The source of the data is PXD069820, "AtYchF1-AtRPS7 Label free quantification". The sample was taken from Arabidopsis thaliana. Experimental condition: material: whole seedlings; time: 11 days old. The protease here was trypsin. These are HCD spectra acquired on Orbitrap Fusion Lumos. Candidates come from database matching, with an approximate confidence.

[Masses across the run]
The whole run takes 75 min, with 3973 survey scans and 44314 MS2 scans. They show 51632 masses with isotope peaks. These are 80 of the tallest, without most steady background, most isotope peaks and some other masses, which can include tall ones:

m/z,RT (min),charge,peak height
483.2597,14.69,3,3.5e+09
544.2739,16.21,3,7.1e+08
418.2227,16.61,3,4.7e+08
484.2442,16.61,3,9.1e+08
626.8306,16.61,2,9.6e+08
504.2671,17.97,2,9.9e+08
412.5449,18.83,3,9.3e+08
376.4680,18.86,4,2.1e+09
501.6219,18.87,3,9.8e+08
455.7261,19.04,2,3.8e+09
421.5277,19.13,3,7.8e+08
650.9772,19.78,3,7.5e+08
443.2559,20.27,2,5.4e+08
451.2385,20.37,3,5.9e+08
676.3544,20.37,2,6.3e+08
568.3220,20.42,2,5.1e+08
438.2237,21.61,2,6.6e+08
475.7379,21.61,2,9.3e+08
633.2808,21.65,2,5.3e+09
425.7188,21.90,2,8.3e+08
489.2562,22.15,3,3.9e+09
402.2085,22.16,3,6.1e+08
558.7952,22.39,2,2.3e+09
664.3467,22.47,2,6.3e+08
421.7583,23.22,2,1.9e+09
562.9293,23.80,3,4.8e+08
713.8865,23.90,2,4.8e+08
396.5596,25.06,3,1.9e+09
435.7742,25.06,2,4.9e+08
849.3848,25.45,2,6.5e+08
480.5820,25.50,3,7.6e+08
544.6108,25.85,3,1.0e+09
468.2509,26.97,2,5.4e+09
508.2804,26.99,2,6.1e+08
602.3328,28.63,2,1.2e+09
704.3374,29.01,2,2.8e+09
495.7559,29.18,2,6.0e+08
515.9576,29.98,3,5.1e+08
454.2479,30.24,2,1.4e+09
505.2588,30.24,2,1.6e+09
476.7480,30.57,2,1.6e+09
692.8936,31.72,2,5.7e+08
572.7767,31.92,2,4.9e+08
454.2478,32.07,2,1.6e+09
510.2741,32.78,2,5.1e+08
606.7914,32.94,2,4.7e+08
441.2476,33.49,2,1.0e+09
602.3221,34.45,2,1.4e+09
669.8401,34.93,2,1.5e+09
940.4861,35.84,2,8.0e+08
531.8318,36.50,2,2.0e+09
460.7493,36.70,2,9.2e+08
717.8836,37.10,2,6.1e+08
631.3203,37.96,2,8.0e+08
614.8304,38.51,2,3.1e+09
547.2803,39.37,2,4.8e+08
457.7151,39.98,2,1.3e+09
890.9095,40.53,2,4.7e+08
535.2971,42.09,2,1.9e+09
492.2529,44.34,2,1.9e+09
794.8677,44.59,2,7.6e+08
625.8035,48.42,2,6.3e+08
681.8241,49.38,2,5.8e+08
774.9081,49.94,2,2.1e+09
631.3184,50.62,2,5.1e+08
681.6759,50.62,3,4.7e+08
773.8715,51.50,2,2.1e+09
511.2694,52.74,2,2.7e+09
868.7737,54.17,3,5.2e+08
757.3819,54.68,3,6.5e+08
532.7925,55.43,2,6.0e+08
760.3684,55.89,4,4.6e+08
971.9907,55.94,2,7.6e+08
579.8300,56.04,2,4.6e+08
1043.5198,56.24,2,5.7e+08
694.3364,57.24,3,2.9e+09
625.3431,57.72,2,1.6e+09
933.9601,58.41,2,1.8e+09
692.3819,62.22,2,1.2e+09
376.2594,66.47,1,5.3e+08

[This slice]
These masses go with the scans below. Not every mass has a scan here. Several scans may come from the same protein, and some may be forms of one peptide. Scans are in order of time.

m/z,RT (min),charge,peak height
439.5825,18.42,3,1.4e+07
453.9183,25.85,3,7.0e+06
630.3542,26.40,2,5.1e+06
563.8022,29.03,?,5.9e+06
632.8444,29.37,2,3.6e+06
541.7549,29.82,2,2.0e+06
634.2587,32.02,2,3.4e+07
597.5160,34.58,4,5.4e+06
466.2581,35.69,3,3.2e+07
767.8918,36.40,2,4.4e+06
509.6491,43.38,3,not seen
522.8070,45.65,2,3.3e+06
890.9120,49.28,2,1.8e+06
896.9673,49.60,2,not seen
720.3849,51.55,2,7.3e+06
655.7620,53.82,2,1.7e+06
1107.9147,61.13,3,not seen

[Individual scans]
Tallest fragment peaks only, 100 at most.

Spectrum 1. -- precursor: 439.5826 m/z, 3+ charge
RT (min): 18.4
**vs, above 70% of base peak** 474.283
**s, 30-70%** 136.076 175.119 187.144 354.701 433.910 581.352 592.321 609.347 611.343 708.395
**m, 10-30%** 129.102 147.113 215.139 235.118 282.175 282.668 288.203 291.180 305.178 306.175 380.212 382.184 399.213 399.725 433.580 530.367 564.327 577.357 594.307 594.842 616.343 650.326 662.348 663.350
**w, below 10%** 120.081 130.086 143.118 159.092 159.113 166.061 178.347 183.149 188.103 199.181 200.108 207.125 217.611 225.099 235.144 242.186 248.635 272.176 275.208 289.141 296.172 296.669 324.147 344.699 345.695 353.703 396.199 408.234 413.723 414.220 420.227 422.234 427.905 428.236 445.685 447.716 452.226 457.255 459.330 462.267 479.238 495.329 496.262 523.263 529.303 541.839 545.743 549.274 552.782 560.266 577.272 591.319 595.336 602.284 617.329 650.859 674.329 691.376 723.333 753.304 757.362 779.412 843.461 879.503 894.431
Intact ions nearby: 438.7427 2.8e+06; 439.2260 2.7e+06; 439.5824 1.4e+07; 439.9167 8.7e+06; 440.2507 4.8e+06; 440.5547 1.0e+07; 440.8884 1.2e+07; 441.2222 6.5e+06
Assignments: y1 175.12 | y2 288.20 | y3 474.28 | y4 611.34 | y4++ 306.18 | y5 708.40 | y5++ 354.70 | y9++ 594.84 | b3 399.21 | b3++ 200.11 | b4 496.26 | b4++ 248.64 | b5 609.35 | b5++ 305.18 | b6++ 353.70 | b7 843.46 | b7++ 422.23 | y3-NH3 457.26 | y8-NH3++ 529.30 | b2-H2O 225.10 | b3-NH3 382.18 | b4-NH3 479.24 | b5-NH3 592.32 | b5-H2O++ 296.17 | b6-H2O++ 344.70 | b7-NH3++ 413.72 | a5 581.35 | parent-H2O+++ 433.58 | parent-NH3+++ 433.91 | internal PH-CO 207.13 | internal PH 235.12 | internal HW 324.15 | immonium W 159.09
Interpretation: QNRPIPHWIR, probability 0.99
From: Large ribosomal subunit protein eL39z/eL39x (RPL39A, P51424)

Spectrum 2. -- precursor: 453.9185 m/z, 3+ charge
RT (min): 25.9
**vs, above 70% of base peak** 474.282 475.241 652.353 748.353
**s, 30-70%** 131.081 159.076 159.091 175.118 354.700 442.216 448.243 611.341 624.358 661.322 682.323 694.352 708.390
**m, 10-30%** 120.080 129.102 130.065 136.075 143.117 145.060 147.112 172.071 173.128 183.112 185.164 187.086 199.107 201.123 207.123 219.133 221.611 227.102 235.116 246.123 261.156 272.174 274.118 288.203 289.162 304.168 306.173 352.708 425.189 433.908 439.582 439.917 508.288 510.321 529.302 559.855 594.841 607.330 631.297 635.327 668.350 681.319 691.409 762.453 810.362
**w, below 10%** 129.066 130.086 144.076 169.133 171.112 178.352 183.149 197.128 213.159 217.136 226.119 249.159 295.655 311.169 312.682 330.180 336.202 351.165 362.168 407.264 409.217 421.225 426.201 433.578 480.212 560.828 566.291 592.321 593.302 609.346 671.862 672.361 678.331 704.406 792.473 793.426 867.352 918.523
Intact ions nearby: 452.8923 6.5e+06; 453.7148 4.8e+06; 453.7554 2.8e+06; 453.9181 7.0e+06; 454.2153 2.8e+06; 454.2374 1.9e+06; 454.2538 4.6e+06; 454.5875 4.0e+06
Relative to scan 1, this peptide measures about 43.01 Da heavier. The peaks in common include that scan's y1, y2, y3, y4, y4++, y5, y5++ and y9++. Shifted by that mass, divided by the ion's charge: scan 1's b3 to 442.22, b3++ to 221.61, b5 to 652.35.
Assignments: y1 175.12 | y2 288.20 | y3 474.28 | y4 611.34 | y4++ 306.17 | y5 708.39 | y5++ 354.70 | y7 918.52 | y9++ 594.84 | b1 172.07 | b3 442.22 | b3++ 221.61 | b5 652.35 | y8-NH3++ 529.30 | b3-NH3 425.19 | b5-NH3 635.33 | a1 144.08 | a5 624.36 | parent-NH3+++ 448.24 | immonium W 159.09
Interpretation: [Carbamyl]-QNRPIPHWIR, probability 0.85
From: Large ribosomal subunit protein eL39z/eL39x (RPL39A, P51424)

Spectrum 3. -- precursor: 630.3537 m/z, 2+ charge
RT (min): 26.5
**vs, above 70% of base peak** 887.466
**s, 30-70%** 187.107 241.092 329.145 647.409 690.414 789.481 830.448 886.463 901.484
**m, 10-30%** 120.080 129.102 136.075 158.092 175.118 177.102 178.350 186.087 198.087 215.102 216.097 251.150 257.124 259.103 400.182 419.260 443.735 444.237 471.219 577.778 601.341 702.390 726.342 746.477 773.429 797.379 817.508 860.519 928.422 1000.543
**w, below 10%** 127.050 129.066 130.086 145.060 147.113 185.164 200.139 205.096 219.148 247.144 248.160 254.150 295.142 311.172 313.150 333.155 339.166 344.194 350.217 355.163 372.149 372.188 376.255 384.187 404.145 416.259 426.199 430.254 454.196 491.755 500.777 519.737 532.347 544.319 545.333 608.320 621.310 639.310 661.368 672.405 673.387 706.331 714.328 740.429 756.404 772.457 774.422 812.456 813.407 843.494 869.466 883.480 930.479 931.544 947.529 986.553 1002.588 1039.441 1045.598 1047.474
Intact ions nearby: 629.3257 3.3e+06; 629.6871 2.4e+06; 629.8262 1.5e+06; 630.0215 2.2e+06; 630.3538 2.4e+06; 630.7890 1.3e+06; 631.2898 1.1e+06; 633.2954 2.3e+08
Assignments: y1 147.11 | y2 248.16 | y3 419.26 | y4 532.35 | y6 690.41 | y7 789.48 | y8 860.52 | y10 1045.60 | b2 215.10 | b3 329.15 | b4 400.18 | b5 471.22 | y1-H2O 129.10 | y1-NH3 130.09 | y6-H2O 672.41 | y6-NH3 673.39 | y7-NH3 772.46 | y8-NH3 843.49 | b5-NH3 454.20 | a2 187.11 | a4 372.19 | internal NAA 257.12
Interpretation: DVNAAVGTIK[Carbamyl]TK, probability 0.90
From: Tubulin alpha-2 chain (TUBA2, B9DGT7) (or a close relative)

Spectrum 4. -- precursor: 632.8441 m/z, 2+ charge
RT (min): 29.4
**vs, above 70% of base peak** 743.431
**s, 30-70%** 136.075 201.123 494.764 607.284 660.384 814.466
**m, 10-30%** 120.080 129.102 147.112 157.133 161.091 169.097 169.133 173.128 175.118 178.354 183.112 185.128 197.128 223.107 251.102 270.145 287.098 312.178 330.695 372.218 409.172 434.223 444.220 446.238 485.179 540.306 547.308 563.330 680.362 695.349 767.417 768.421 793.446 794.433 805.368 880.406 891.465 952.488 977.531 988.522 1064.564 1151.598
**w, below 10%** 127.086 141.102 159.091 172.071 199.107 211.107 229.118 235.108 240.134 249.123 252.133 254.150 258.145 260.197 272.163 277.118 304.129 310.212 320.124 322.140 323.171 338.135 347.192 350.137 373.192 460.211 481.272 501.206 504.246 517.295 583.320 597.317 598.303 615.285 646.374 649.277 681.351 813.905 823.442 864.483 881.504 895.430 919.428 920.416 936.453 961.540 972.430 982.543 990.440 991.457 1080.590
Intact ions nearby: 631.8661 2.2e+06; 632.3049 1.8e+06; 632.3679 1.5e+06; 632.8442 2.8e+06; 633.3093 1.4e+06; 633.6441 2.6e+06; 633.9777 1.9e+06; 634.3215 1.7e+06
Assignments: y1 147.11 | y3 347.19 | y4 434.22 | y5 547.31 | y6 646.37 | y7 743.43 | y7++ 372.22 | y8 814.47 | y9 977.53 | y10 1064.56 | y11 1151.60 | b2 201.12 | y1-H2O 129.10 | y2-H2O 258.15 | b2-H2O 183.11 | b3-H2O 270.15 | b5-H2O 504.25 | a2 173.13 | internal ISA-H2O 254.15 | internal ISA 272.16 | internal SYA-H2O 304.13 | internal PVI 310.21 | internal SSY-H2O 320.12 | internal SYA 322.14 | internal SSY 338.14 | internal SSYA 409.17 | immonium Y 136.08
Interpretation: LSSYAPVISAEK, probability 0.99
From: Tubulin alpha-2 chain (TUBA2, B9DGT7) (or a close relative)

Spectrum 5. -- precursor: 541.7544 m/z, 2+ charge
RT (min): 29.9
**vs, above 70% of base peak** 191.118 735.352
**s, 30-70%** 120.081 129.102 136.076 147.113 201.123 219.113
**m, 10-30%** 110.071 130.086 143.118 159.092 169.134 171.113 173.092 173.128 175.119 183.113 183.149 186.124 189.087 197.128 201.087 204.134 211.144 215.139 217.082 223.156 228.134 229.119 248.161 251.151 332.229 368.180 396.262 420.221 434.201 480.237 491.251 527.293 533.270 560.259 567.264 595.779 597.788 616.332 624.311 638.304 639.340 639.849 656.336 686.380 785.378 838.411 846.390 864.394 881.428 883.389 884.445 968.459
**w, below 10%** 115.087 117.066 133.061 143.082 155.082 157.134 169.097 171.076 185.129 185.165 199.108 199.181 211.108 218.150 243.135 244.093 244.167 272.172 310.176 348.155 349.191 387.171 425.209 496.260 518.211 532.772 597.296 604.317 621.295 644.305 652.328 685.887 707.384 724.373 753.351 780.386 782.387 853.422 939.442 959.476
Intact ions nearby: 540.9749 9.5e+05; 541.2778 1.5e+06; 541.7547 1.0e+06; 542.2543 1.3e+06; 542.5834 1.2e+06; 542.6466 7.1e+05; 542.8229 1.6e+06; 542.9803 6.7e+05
Assignments: y1 147.11 | y2 218.15 | y3 349.19 | y5 567.26 | y6 638.30 | y7 735.35 | y7++ 368.18 | y8 864.39 | b2 219.11 | b3 348.16 | y1-H2O 129.10 | y1-NH3 130.09 | y2-NH3 201.12 | y8-H2O 846.39 | a2 191.12 | internal PASM 387.17 | internal PASMM 518.21 | immonium F 120.08
Interpretation: AFEPASMMAK, probability 0.99
From: Tubulin alpha-2 chain (TUBA2, B9DGT7) (or a close relative)

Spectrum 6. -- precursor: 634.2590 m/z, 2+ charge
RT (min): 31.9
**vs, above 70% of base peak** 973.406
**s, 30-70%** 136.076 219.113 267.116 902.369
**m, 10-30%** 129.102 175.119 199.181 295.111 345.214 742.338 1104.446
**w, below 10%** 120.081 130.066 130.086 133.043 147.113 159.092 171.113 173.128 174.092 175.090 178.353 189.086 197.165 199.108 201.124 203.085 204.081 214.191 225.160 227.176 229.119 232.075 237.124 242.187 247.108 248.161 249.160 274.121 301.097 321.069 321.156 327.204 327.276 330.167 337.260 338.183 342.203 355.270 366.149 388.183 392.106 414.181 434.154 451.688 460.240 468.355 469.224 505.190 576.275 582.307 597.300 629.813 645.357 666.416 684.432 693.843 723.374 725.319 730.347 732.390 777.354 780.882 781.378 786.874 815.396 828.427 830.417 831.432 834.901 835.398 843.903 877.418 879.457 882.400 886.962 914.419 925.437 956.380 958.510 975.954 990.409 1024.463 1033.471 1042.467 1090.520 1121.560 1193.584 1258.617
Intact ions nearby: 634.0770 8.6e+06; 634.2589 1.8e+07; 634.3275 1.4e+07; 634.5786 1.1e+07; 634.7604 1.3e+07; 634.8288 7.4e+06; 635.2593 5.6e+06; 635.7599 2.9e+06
Assignments: y1 175.12 | y2 338.18 | y3 469.22 | y4 582.31 | y5 742.34 | y6 902.37 | y6++ 451.69 | y7 973.41 | y8 1104.45 | b2 295.11 | b3 366.15 | y2-NH3 321.16 | y5-NH3 725.32 | y7-NH3 956.38 | a2 267.12 | internal MA-CO 175.09 | internal MA 203.09 | internal AC[Carbamidomethyl]-CO 204.08 | internal AC[Carbamidomethyl] 232.08 | internal C[Carbamidomethyl]L 274.12 | internal C[Carbamidomethyl]C[Carbamidomethyl] 321.07 | internal AC[Carbamidomethyl]C[Carbamidomethyl] 392.11 | internal C[Carbamidomethyl]C[Carbamidomethyl]L 434.15 | internal AC[Carbamidomethyl]C[Carbamidomethyl]L 505.19 | immonium C(cam) 133.04 | immonium Y 136.08
Interpretation: YMAC[Carbamidomethyl]C[Carbamidomethyl]LMYR, probability 0.99
From: Tubulin alpha-2 chain (TUBA2, B9DGT7) (or a close relative)
Probable second peptide in the scan: KIIIDTYGGWGAHGGGAFSGKDPTK/4 at m/z 634.08, with y1 147.11 | b2 242.19 | y2 248.16 | y3 345.21 | b3 355.27 | y4 460.24 | b4 468.36 | y6 645.36 | b6 684.43 | y7 732.39 | y8 879.46 | y12 1121.56 | y13 1258.62

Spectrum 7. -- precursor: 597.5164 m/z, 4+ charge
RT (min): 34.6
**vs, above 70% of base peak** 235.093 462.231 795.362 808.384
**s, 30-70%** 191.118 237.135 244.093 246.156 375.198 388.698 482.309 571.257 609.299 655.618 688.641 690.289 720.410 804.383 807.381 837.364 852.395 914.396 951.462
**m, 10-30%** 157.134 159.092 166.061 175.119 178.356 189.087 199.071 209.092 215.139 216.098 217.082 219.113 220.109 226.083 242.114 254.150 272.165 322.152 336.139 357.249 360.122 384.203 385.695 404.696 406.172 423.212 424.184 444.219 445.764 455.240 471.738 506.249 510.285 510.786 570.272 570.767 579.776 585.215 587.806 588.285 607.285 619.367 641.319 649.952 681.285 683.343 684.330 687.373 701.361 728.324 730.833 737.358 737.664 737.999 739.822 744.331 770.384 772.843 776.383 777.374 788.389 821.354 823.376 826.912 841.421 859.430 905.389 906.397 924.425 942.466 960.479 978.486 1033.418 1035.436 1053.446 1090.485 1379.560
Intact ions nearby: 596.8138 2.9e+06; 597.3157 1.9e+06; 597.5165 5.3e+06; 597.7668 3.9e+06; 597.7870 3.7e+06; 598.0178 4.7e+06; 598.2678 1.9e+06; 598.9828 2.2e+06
Assignments: y1 175.12 | y2 246.16 | y3 375.20 | y4 462.23 | y5 609.30 | y7 795.36 | y9 1053.45 | y17++ 1035.44 | b2 219.11 | b4 455.24 | b5 641.32 | b6 804.38 | b8 960.48 | y4-H2O 444.22 | y8-H2O 906.40 | b8-H2O 942.47 | b8-H2O++ 471.74 | a2 191.12 | a6 776.38 | internal FVH 384.20 | internal VHW 423.21 | immonium W 159.09
Interpretation: AFVHWYVGE[Carbamidomethyl]GMEEGEFSEAR, probability 0.55; or AFVHWYVGEGME[Carbamidomethyl]EGEFSEAR, probability 0.10
The doubt is over which residue is modified.
From: Tubulin alpha-2 chain (TUBA2, B9DGT7) (or a close relative), if the peptide is right

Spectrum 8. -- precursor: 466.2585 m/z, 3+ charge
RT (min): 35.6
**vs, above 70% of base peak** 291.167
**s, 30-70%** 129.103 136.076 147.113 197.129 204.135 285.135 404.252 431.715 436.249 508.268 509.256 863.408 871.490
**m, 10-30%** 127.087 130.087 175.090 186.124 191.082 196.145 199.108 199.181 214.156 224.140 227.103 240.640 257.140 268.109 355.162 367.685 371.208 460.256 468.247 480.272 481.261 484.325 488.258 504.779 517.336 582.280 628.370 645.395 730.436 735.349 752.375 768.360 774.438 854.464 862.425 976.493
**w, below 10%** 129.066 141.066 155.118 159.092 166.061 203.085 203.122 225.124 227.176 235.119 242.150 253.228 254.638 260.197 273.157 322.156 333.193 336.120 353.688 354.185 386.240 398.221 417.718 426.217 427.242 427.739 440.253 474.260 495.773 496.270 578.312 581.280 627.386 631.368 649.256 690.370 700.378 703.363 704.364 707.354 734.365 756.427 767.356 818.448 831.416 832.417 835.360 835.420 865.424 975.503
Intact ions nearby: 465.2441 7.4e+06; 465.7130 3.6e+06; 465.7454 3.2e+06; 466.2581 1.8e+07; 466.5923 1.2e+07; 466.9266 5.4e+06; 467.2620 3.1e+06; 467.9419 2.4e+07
Assignments: y1 147.11 | y2 204.14 | y3 291.17 | y4 404.25 | y5 517.34 | y6 645.40 | y7 774.44 | y8 871.49 | y8++ 436.25 | y9++ 504.78 | y10++ 578.31 | b2 242.15 | b6 752.38 | y1-H2O 129.10 | y1-NH3 130.09 | y2-H2O 186.12 | y3-H2O 273.16 | y4-H2O 386.24 | y6-H2O 627.39 | y6-NH3 628.37 | y7-H2O 756.43 | y8-NH3 854.46 | y8-H2O++ 427.24 | y8-NH3++ 427.74 | y9-H2O++ 495.77 | y9-NH3++ 496.27 | b2-H2O 224.14 | b2-NH3 225.12 | b3-H2O 371.21 | b4-H2O 508.27 | b4-NH3 509.26 | b4-H2O++ 254.64 | b6-H2O 734.37 | b6-NH3 735.35 | b6-H2O++ 367.69 | b7-H2O 862.43 | b7-NH3 863.41 | b7-H2O++ 431.72 | b8-H2O 975.50 | b8-NH3 976.49 | b8-H2O++ 488.26 | a2 214.16 | parent-H2O+++ 460.26 | internal PE-CO 199.11 | internal LI-CO 199.18 | internal PE 227.10 | internal LI 227.18 | internal HP 235.12 | internal FH-CO 257.14 | internal FH 285.14 | internal PEQ 355.16 | internal LFH 398.22 | internal PEQL 468.25
Interpretation: QLFHPEQLISGK, probability 0.99
From: Tubulin alpha-2 chain (TUBA2, B9DGT7) (or a close relative)

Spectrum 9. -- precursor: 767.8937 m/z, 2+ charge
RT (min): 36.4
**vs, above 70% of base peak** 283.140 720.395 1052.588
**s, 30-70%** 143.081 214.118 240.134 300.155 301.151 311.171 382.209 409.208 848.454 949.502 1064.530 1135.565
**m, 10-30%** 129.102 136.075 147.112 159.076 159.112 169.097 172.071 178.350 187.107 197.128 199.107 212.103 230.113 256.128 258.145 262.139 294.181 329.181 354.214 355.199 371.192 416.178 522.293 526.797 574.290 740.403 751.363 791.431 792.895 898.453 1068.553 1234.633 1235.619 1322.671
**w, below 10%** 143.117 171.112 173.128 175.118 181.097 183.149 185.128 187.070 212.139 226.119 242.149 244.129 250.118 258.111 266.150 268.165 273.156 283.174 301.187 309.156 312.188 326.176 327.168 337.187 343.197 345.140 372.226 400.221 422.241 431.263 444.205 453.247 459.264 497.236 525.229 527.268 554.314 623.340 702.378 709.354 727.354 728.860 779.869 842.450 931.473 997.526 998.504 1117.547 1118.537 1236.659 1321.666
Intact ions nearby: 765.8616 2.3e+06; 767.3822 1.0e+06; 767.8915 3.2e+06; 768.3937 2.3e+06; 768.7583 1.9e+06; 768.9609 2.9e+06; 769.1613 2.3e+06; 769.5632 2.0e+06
Assignments: y1 147.11 | y2 262.14 | y3 409.21 | y4 522.29 | y5 623.34 | y6 720.40 | y7 791.43 | y8 848.45 | y9 949.50 | y10 1064.53 | y11 1135.57 | y12 1234.63 | y13 1321.67 | b2 143.08 | b3 214.12 | b4 301.15 | b5 400.22 | y1-H2O 129.10 | y2-H2O 244.13 | y6-H2O 702.38 | y11-H2O 1117.55 | y11-NH3 1118.54 | b4-H2O 283.14 | b5-H2O 382.21 | b6-H2O 453.25 | a4 273.16 | a5 372.23 | internal VA-CO 143.12 | internal AS 159.08 | internal SV-CO 159.11 | internal AP 169.10 | internal VA 171.11 | internal PT-H2O 181.10 | internal SV 187.11 | internal PT 199.11 | internal AAS-H2O 212.10 | internal GAP 226.12 | internal AAS 230.11 | internal ASV-H2O 240.13 | internal ASV 258.15 | internal TGAP 327.17 | internal AASV 329.18 | internal ADTG 345.14 | internal PTIF 459.26 | internal PTIFD 574.29 | y13 13C 1322.67
Interpretation: AAASVADTGAPTIFDK, probability 0.99
From: F28K20.9 protein (F28K20.9, Q9SA09)
Probable second peptide in the scan: ADLAIPITSHASLAR/2 at m/z 768.43, with y1 175.12 | b2 187.07 | b3 300.16 | b4 371.19 | y8 842.45 | y10 1052.59

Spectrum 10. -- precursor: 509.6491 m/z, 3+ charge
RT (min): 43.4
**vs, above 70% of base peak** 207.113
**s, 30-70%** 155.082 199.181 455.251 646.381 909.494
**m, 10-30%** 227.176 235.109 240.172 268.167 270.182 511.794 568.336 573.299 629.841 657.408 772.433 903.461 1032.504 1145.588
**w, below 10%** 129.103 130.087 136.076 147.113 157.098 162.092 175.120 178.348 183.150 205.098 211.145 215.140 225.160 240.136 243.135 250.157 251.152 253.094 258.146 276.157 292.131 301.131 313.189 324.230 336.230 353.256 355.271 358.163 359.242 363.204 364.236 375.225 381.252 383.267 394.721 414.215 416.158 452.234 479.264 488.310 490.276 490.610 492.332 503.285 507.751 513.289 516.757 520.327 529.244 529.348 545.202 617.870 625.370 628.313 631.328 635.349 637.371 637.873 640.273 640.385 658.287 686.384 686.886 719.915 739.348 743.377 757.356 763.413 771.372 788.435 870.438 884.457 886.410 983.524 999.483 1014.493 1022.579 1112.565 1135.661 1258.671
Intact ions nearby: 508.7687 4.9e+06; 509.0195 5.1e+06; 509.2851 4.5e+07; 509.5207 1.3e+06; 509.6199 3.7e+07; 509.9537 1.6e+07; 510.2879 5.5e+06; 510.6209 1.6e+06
Assignments: none made
Interpretation: unknown
Some peaks fit a peptide that may have been co-isolated: GPILLEDYHLVEK/3 at m/z 509.28, with y1 147.11 | b2 155.08 | b3 268.17 | y2 276.16 | y3 375.23 | b4 381.25 | y4 488.31 | y5 625.37 | y6 788.44 | y7 903.46 | y8 1032.50 | y9 1145.59 | y10 1258.67

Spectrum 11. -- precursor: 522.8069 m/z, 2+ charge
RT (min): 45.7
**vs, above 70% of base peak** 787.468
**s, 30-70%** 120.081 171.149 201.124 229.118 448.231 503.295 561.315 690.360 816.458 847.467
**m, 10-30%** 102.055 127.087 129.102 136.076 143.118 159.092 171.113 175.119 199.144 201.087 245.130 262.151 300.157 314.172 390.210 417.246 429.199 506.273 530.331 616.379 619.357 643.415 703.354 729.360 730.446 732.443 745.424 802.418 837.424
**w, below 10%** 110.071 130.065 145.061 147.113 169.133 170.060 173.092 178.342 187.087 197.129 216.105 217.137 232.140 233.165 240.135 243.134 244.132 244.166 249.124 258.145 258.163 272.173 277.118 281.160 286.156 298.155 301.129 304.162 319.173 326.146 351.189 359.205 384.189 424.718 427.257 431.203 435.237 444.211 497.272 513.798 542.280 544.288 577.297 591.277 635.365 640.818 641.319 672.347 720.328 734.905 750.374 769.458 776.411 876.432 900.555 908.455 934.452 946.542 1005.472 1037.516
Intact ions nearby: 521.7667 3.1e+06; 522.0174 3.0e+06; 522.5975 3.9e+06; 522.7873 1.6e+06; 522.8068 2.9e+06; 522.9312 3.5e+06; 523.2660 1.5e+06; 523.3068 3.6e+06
Assignments: y1 175.12 | y2 304.16 | y3 417.25 | y4 530.33 | y5 643.42 | y6 730.45 | y7 787.47 | y8 900.56 | b2 145.06 | b3 258.15 | y7-H2O 769.46 | b3-H2O 240.14 | b5-H2O 384.19 | b6-H2O 497.27 | parent-H2O++ 513.80 | immonium E 102.06
Interpretation: SGLGSLLLER, probability 0.99
From: Tubulin alpha-2 chain (TUBA2, B9DGT7) (or a close relative)

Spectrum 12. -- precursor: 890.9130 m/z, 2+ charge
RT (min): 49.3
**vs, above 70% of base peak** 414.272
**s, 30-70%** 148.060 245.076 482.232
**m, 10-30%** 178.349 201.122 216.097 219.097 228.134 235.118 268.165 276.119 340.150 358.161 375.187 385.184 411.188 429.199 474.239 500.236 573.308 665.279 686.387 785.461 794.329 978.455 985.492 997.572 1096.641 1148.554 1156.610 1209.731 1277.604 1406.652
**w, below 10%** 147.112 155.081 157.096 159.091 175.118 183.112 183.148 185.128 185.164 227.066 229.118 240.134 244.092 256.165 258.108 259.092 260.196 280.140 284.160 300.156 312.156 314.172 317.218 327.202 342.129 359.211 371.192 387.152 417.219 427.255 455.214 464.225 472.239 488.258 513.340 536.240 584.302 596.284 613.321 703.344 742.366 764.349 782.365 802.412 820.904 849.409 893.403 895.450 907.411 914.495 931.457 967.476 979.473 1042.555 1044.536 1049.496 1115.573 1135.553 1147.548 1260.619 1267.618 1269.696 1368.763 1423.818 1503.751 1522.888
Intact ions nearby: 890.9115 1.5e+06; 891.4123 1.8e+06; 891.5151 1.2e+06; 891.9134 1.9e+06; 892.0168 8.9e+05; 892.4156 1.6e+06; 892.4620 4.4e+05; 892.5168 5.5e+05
Assignments: y1 148.06 | y2 219.10 | y3 276.12 | y4 375.19 | b2 245.08 | b3 358.16 | b4 429.20 | b5 500.24 | b6 613.32 | b7 742.37 | b9 985.49 | b10 1148.55 | b11 1277.60 | b12 1406.65 | y3-H2O 258.11 | b2-H2O 227.07 | b3-H2O 340.15 | b4-H2O 411.19 | b5-H2O 482.23 | b9-H2O 967.48 | a5 472.24 | internal VGA 228.13 | internal LAA 256.17 | internal DLA 300.16 | internal ALE 314.17 | internal DLAA 371.19
Interpretation: EDLAALEKDYEEVGAE, probability 0.99
From: Tubulin alpha-2 chain (TUBA2, B9DGT7) (or a close relative)

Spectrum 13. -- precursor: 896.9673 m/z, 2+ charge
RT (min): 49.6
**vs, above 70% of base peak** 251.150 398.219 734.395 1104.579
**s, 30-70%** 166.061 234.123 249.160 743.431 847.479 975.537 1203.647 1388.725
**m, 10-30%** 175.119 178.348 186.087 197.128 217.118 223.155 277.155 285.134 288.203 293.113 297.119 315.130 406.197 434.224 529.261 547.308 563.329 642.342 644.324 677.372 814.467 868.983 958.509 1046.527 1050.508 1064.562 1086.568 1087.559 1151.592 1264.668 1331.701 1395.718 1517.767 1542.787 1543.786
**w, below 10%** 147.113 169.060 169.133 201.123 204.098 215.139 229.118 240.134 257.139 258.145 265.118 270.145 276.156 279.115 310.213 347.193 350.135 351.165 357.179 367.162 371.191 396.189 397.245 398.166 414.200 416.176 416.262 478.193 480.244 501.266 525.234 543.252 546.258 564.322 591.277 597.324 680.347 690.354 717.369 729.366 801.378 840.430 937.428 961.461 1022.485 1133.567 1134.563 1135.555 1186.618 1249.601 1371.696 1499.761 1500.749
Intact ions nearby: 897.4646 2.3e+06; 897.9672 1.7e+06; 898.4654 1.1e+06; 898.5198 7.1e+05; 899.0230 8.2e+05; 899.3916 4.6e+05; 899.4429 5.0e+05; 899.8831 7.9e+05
Against scan 4, this peptide measures about 528.25 Da heavier. The peaks in common include that scan's y1, y3, y4, y5, y7, y8, y10 and y11.
Assignments: y1 147.11 | y2 276.16 | y3 347.19 | y4 434.22 | y5 547.31 | y7 743.43 | y8 814.47 | y10 1064.56 | y11 1151.59 | y12 1264.67 | y13 1395.72 | y14 1542.79 | y15++ 840.43 | b2 251.15 | b3 398.22 | b4 529.26 | b5 642.34 | b9 1050.51 | y2-H2O 258.15 | y11-NH3 1134.56 | b8-H2O 961.46 | b14-H2O 1499.76 | a2 223.16 | a4 501.27 | internal PVI 310.21 | internal PVIS 397.25 | internal HFM 416.18 | internal PVISAE 597.32 | y14 13C 1543.79
Interpretation: IHFMLSSYAPVISAEK, probability 0.99
From: Tubulin alpha-2 chain (TUBA2, B9DGT7) (or a close relative)
Probable second peptide in the scan: LYEGQVEQLGNFQLR/2 at m/z 897.46, with y1 175.12 | b2 277.16 | y2 288.20 | b3 406.20 | y3 416.26 | y4 563.33 | b5 591.28 | y5 677.37 | y6 734.40 | y7 847.48 | y8 975.54 | y9 1104.58 | y10 1203.65 | y11 1331.70 | y12 1388.73 | y13 1517.77

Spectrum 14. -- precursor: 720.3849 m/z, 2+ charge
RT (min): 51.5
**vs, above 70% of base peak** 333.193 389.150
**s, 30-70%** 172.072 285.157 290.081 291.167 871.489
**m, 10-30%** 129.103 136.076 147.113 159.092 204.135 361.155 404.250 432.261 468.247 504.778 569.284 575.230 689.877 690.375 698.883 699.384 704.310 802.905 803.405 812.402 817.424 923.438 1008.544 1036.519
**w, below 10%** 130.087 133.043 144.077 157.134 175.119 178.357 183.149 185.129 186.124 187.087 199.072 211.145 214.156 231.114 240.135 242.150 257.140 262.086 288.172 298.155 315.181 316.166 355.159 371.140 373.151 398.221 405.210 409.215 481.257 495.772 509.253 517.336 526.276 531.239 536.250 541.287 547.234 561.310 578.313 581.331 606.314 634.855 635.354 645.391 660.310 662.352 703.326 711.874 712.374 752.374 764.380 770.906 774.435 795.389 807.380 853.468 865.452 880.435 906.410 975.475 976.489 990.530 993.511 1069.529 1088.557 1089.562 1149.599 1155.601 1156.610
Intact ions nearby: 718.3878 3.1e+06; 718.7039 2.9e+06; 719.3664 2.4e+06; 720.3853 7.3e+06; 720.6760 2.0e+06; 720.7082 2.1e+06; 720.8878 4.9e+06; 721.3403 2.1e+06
Compared with scan 8, this peptide measures about 43.00 Da heavier. Shared peaks include scan 8's y3, y4, y5, y6, y7, y8, y9++ and y10++. Shifted by that mass: that scan's b2 to 285.16.
Assignments: y1 147.11 | y2 204.14 | y3 291.17 | y4 404.25 | y5 517.34 | y6 645.39 | y7 774.44 | y8 871.49 | y9 1008.54 | y9++ 504.78 | y10++ 578.31 | y11++ 634.86 | b1 172.07 | b2 285.16 | b4 569.28 | b7 923.44 | b8 1036.52 | b9 1149.60 | y1-H2O 129.10 | y1-NH3 130.09 | y2-H2O 186.12 | y9-H2O 990.53 | y9-H2O++ 495.77 | b7-NH3 906.41 | a1 144.08 | a4 541.29 | parent-NH3++ 711.87 | internal PEQ 355.16 | internal LFH 398.22 | internal PEQL 468.25 | internal PEQLI 581.33 | y11++ 13C 635.35 | parent-NH3++ 13C 712.37
Interpretation: [Carbamyl]-QLFHPEQLISGK, probability 0.90
From: Tubulin alpha-2 chain (TUBA2, B9DGT7) (or a close relative)

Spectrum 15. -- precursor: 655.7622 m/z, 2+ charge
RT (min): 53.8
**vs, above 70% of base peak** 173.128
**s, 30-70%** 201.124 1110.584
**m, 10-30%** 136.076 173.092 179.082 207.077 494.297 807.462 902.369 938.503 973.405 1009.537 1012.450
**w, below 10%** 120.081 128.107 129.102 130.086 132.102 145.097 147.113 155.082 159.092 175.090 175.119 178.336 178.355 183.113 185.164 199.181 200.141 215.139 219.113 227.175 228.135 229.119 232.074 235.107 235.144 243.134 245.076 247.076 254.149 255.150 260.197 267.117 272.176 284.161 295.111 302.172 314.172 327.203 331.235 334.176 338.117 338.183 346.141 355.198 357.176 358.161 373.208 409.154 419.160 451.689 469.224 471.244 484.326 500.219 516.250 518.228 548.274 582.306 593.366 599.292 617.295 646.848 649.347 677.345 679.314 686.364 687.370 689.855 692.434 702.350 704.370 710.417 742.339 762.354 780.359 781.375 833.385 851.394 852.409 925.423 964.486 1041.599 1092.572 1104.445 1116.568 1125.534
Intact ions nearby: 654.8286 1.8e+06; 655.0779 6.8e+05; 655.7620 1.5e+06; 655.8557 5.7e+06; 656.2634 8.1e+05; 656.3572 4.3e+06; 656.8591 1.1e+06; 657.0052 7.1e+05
Compared with scan 6, this peptide measures about 43.01 Da heavier. The peaks in common include that scan's y2, y3, y4, y5, y6, y6++, y7 and y8. Moved by the same mass: scan 6's b2 to 338.12, b3 to 409.15.
Assignments: y1 175.12 | y2 338.18 | y3 469.22 | y4 582.31 | y5 742.34 | y6 902.37 | y6++ 451.69 | y7 973.41 | y8 1104.45 | b1 207.08 | b2 338.12 | b3 409.15 | a1 179.08 | immonium Y 136.08
Interpretation: [Carbamyl]-YMAC[Carbamidomethyl]C[Carbamidomethyl]LMYR, probability 0.85
From: Tubulin alpha-2 chain (TUBA2, B9DGT7) (or a close relative)

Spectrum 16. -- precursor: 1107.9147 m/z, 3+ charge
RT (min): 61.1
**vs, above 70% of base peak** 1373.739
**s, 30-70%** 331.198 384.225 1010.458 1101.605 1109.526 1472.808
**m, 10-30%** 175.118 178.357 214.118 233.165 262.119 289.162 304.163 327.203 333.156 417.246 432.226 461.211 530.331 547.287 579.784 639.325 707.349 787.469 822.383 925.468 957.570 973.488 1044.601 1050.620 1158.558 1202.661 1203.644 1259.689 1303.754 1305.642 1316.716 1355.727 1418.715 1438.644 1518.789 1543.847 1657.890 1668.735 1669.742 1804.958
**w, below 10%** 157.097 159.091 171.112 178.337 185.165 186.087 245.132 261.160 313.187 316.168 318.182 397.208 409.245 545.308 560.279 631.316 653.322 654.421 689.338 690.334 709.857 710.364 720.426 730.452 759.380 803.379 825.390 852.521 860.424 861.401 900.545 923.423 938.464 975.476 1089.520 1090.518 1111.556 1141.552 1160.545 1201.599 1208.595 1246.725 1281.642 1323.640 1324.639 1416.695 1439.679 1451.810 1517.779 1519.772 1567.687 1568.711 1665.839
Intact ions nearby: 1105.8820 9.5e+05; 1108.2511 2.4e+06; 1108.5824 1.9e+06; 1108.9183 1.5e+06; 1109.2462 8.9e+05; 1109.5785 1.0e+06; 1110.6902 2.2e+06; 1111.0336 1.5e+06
Compared with scan 11, this peptide measures about 2277.12 Da heavier. Recurring here: that scan's y1, y2, y3, y4, y6, y7 and y8.
Assignments: y1 175.12 | y2 304.16 | y3 417.25 | y4 530.33 | y6 730.45 | y7 787.47 | y8 900.55 | y9 957.57 | y10 1044.60 | y12 1202.66 | y13 1259.69 | y14 1316.72 | y15 1373.74 | y16 1472.81 | y17 1543.85 | y18 1657.89 | y19 1804.96 | b7 803.38 | b9 973.49 | b11 1158.56 | b11++ 579.78 | b12 1305.64 | b12++ 653.32 | b13 1418.72 | b13++ 709.86 | b14 1517.78 | b17++ 925.47 | y15-H2O 1355.73 | internal VG 157.10 | internal GL 171.11 | internal QG 186.09 | internal VGG 214.12 | internal FL-CO 233.17 | internal FL 261.16 | internal FN 262.12 | internal GFL 318.18 | internal QGF 333.16 | internal VFNA 432.23 | b13++ 13C 710.36 | b14 13C 1518.79
Interpretation: KLADNC[Carbamidomethyl]TGLQGFLVFNAVGGGTGSGLGSLLLER, probability 0.99
From: Tubulin alpha-2 chain (TUBA2, B9DGT7) (or a close relative)

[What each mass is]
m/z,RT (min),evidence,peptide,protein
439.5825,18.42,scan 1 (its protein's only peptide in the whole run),QNRPIPHWIR,RPL39A (rests on one peptide)
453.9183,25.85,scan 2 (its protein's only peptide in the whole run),[Carbamyl]-QNRPIPHWIR,RPL39A (rests on one peptide)
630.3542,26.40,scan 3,DVNAAVGTIK[Carbamyl]TK,TUBA2 (or a close relative)
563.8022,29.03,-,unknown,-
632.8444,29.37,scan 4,LSSYAPVISAEK,TUBA2 (or a close relative)
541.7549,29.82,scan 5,AFEPASMMAK,TUBA2 (or a close relative)
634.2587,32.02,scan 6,YMAC[Carbamidomethyl]C[Carbamidomethyl]LMYR,TUBA2 (or a close relative)
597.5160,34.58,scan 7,AFVHWYVGE[Carbamidomethyl]GMEEGEFSEAR (uncertain),"TUBA2 (or a close relative), if the peptide is right"
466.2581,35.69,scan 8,QLFHPEQLISGK,TUBA2 (or a close relative)
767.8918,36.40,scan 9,AAASVADTGAPTIFDK,F28K20.9
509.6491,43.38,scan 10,unknown,-
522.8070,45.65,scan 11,SGLGSLLLER,TUBA2 (or a close relative)
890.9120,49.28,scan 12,EDLAALEKDYEEVGAE,TUBA2 (or a close relative)
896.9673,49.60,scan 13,IHFMLSSYAPVISAEK,TUBA2 (or a close relative)
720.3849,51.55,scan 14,[Carbamyl]-QLFHPEQLISGK,TUBA2 (or a close relative)
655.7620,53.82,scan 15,[Carbamyl]-YMAC[Carbamidomethyl]C[Carbamidomethyl]LMYR,TUBA2 (or a close relative)
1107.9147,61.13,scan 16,KLADNC[Carbamidomethyl]TGLQGFLVFNAVGGGTGSGLGSLLLER,TUBA2 (or a close relative)

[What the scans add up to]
- Scans 3, 4, 5, 6, 8, 11, 12, 13, 14, 15 and 16: 9 peptides of Tubulin alpha-2 chain (TUBA2, B9DGT7). These scans cover residues 85-96, 124-156, 265-280, 295-304, 312-320, 327-338 and 423-438 of its 450 residues. Each could also come from a close relative. Scan 7 may belong here too.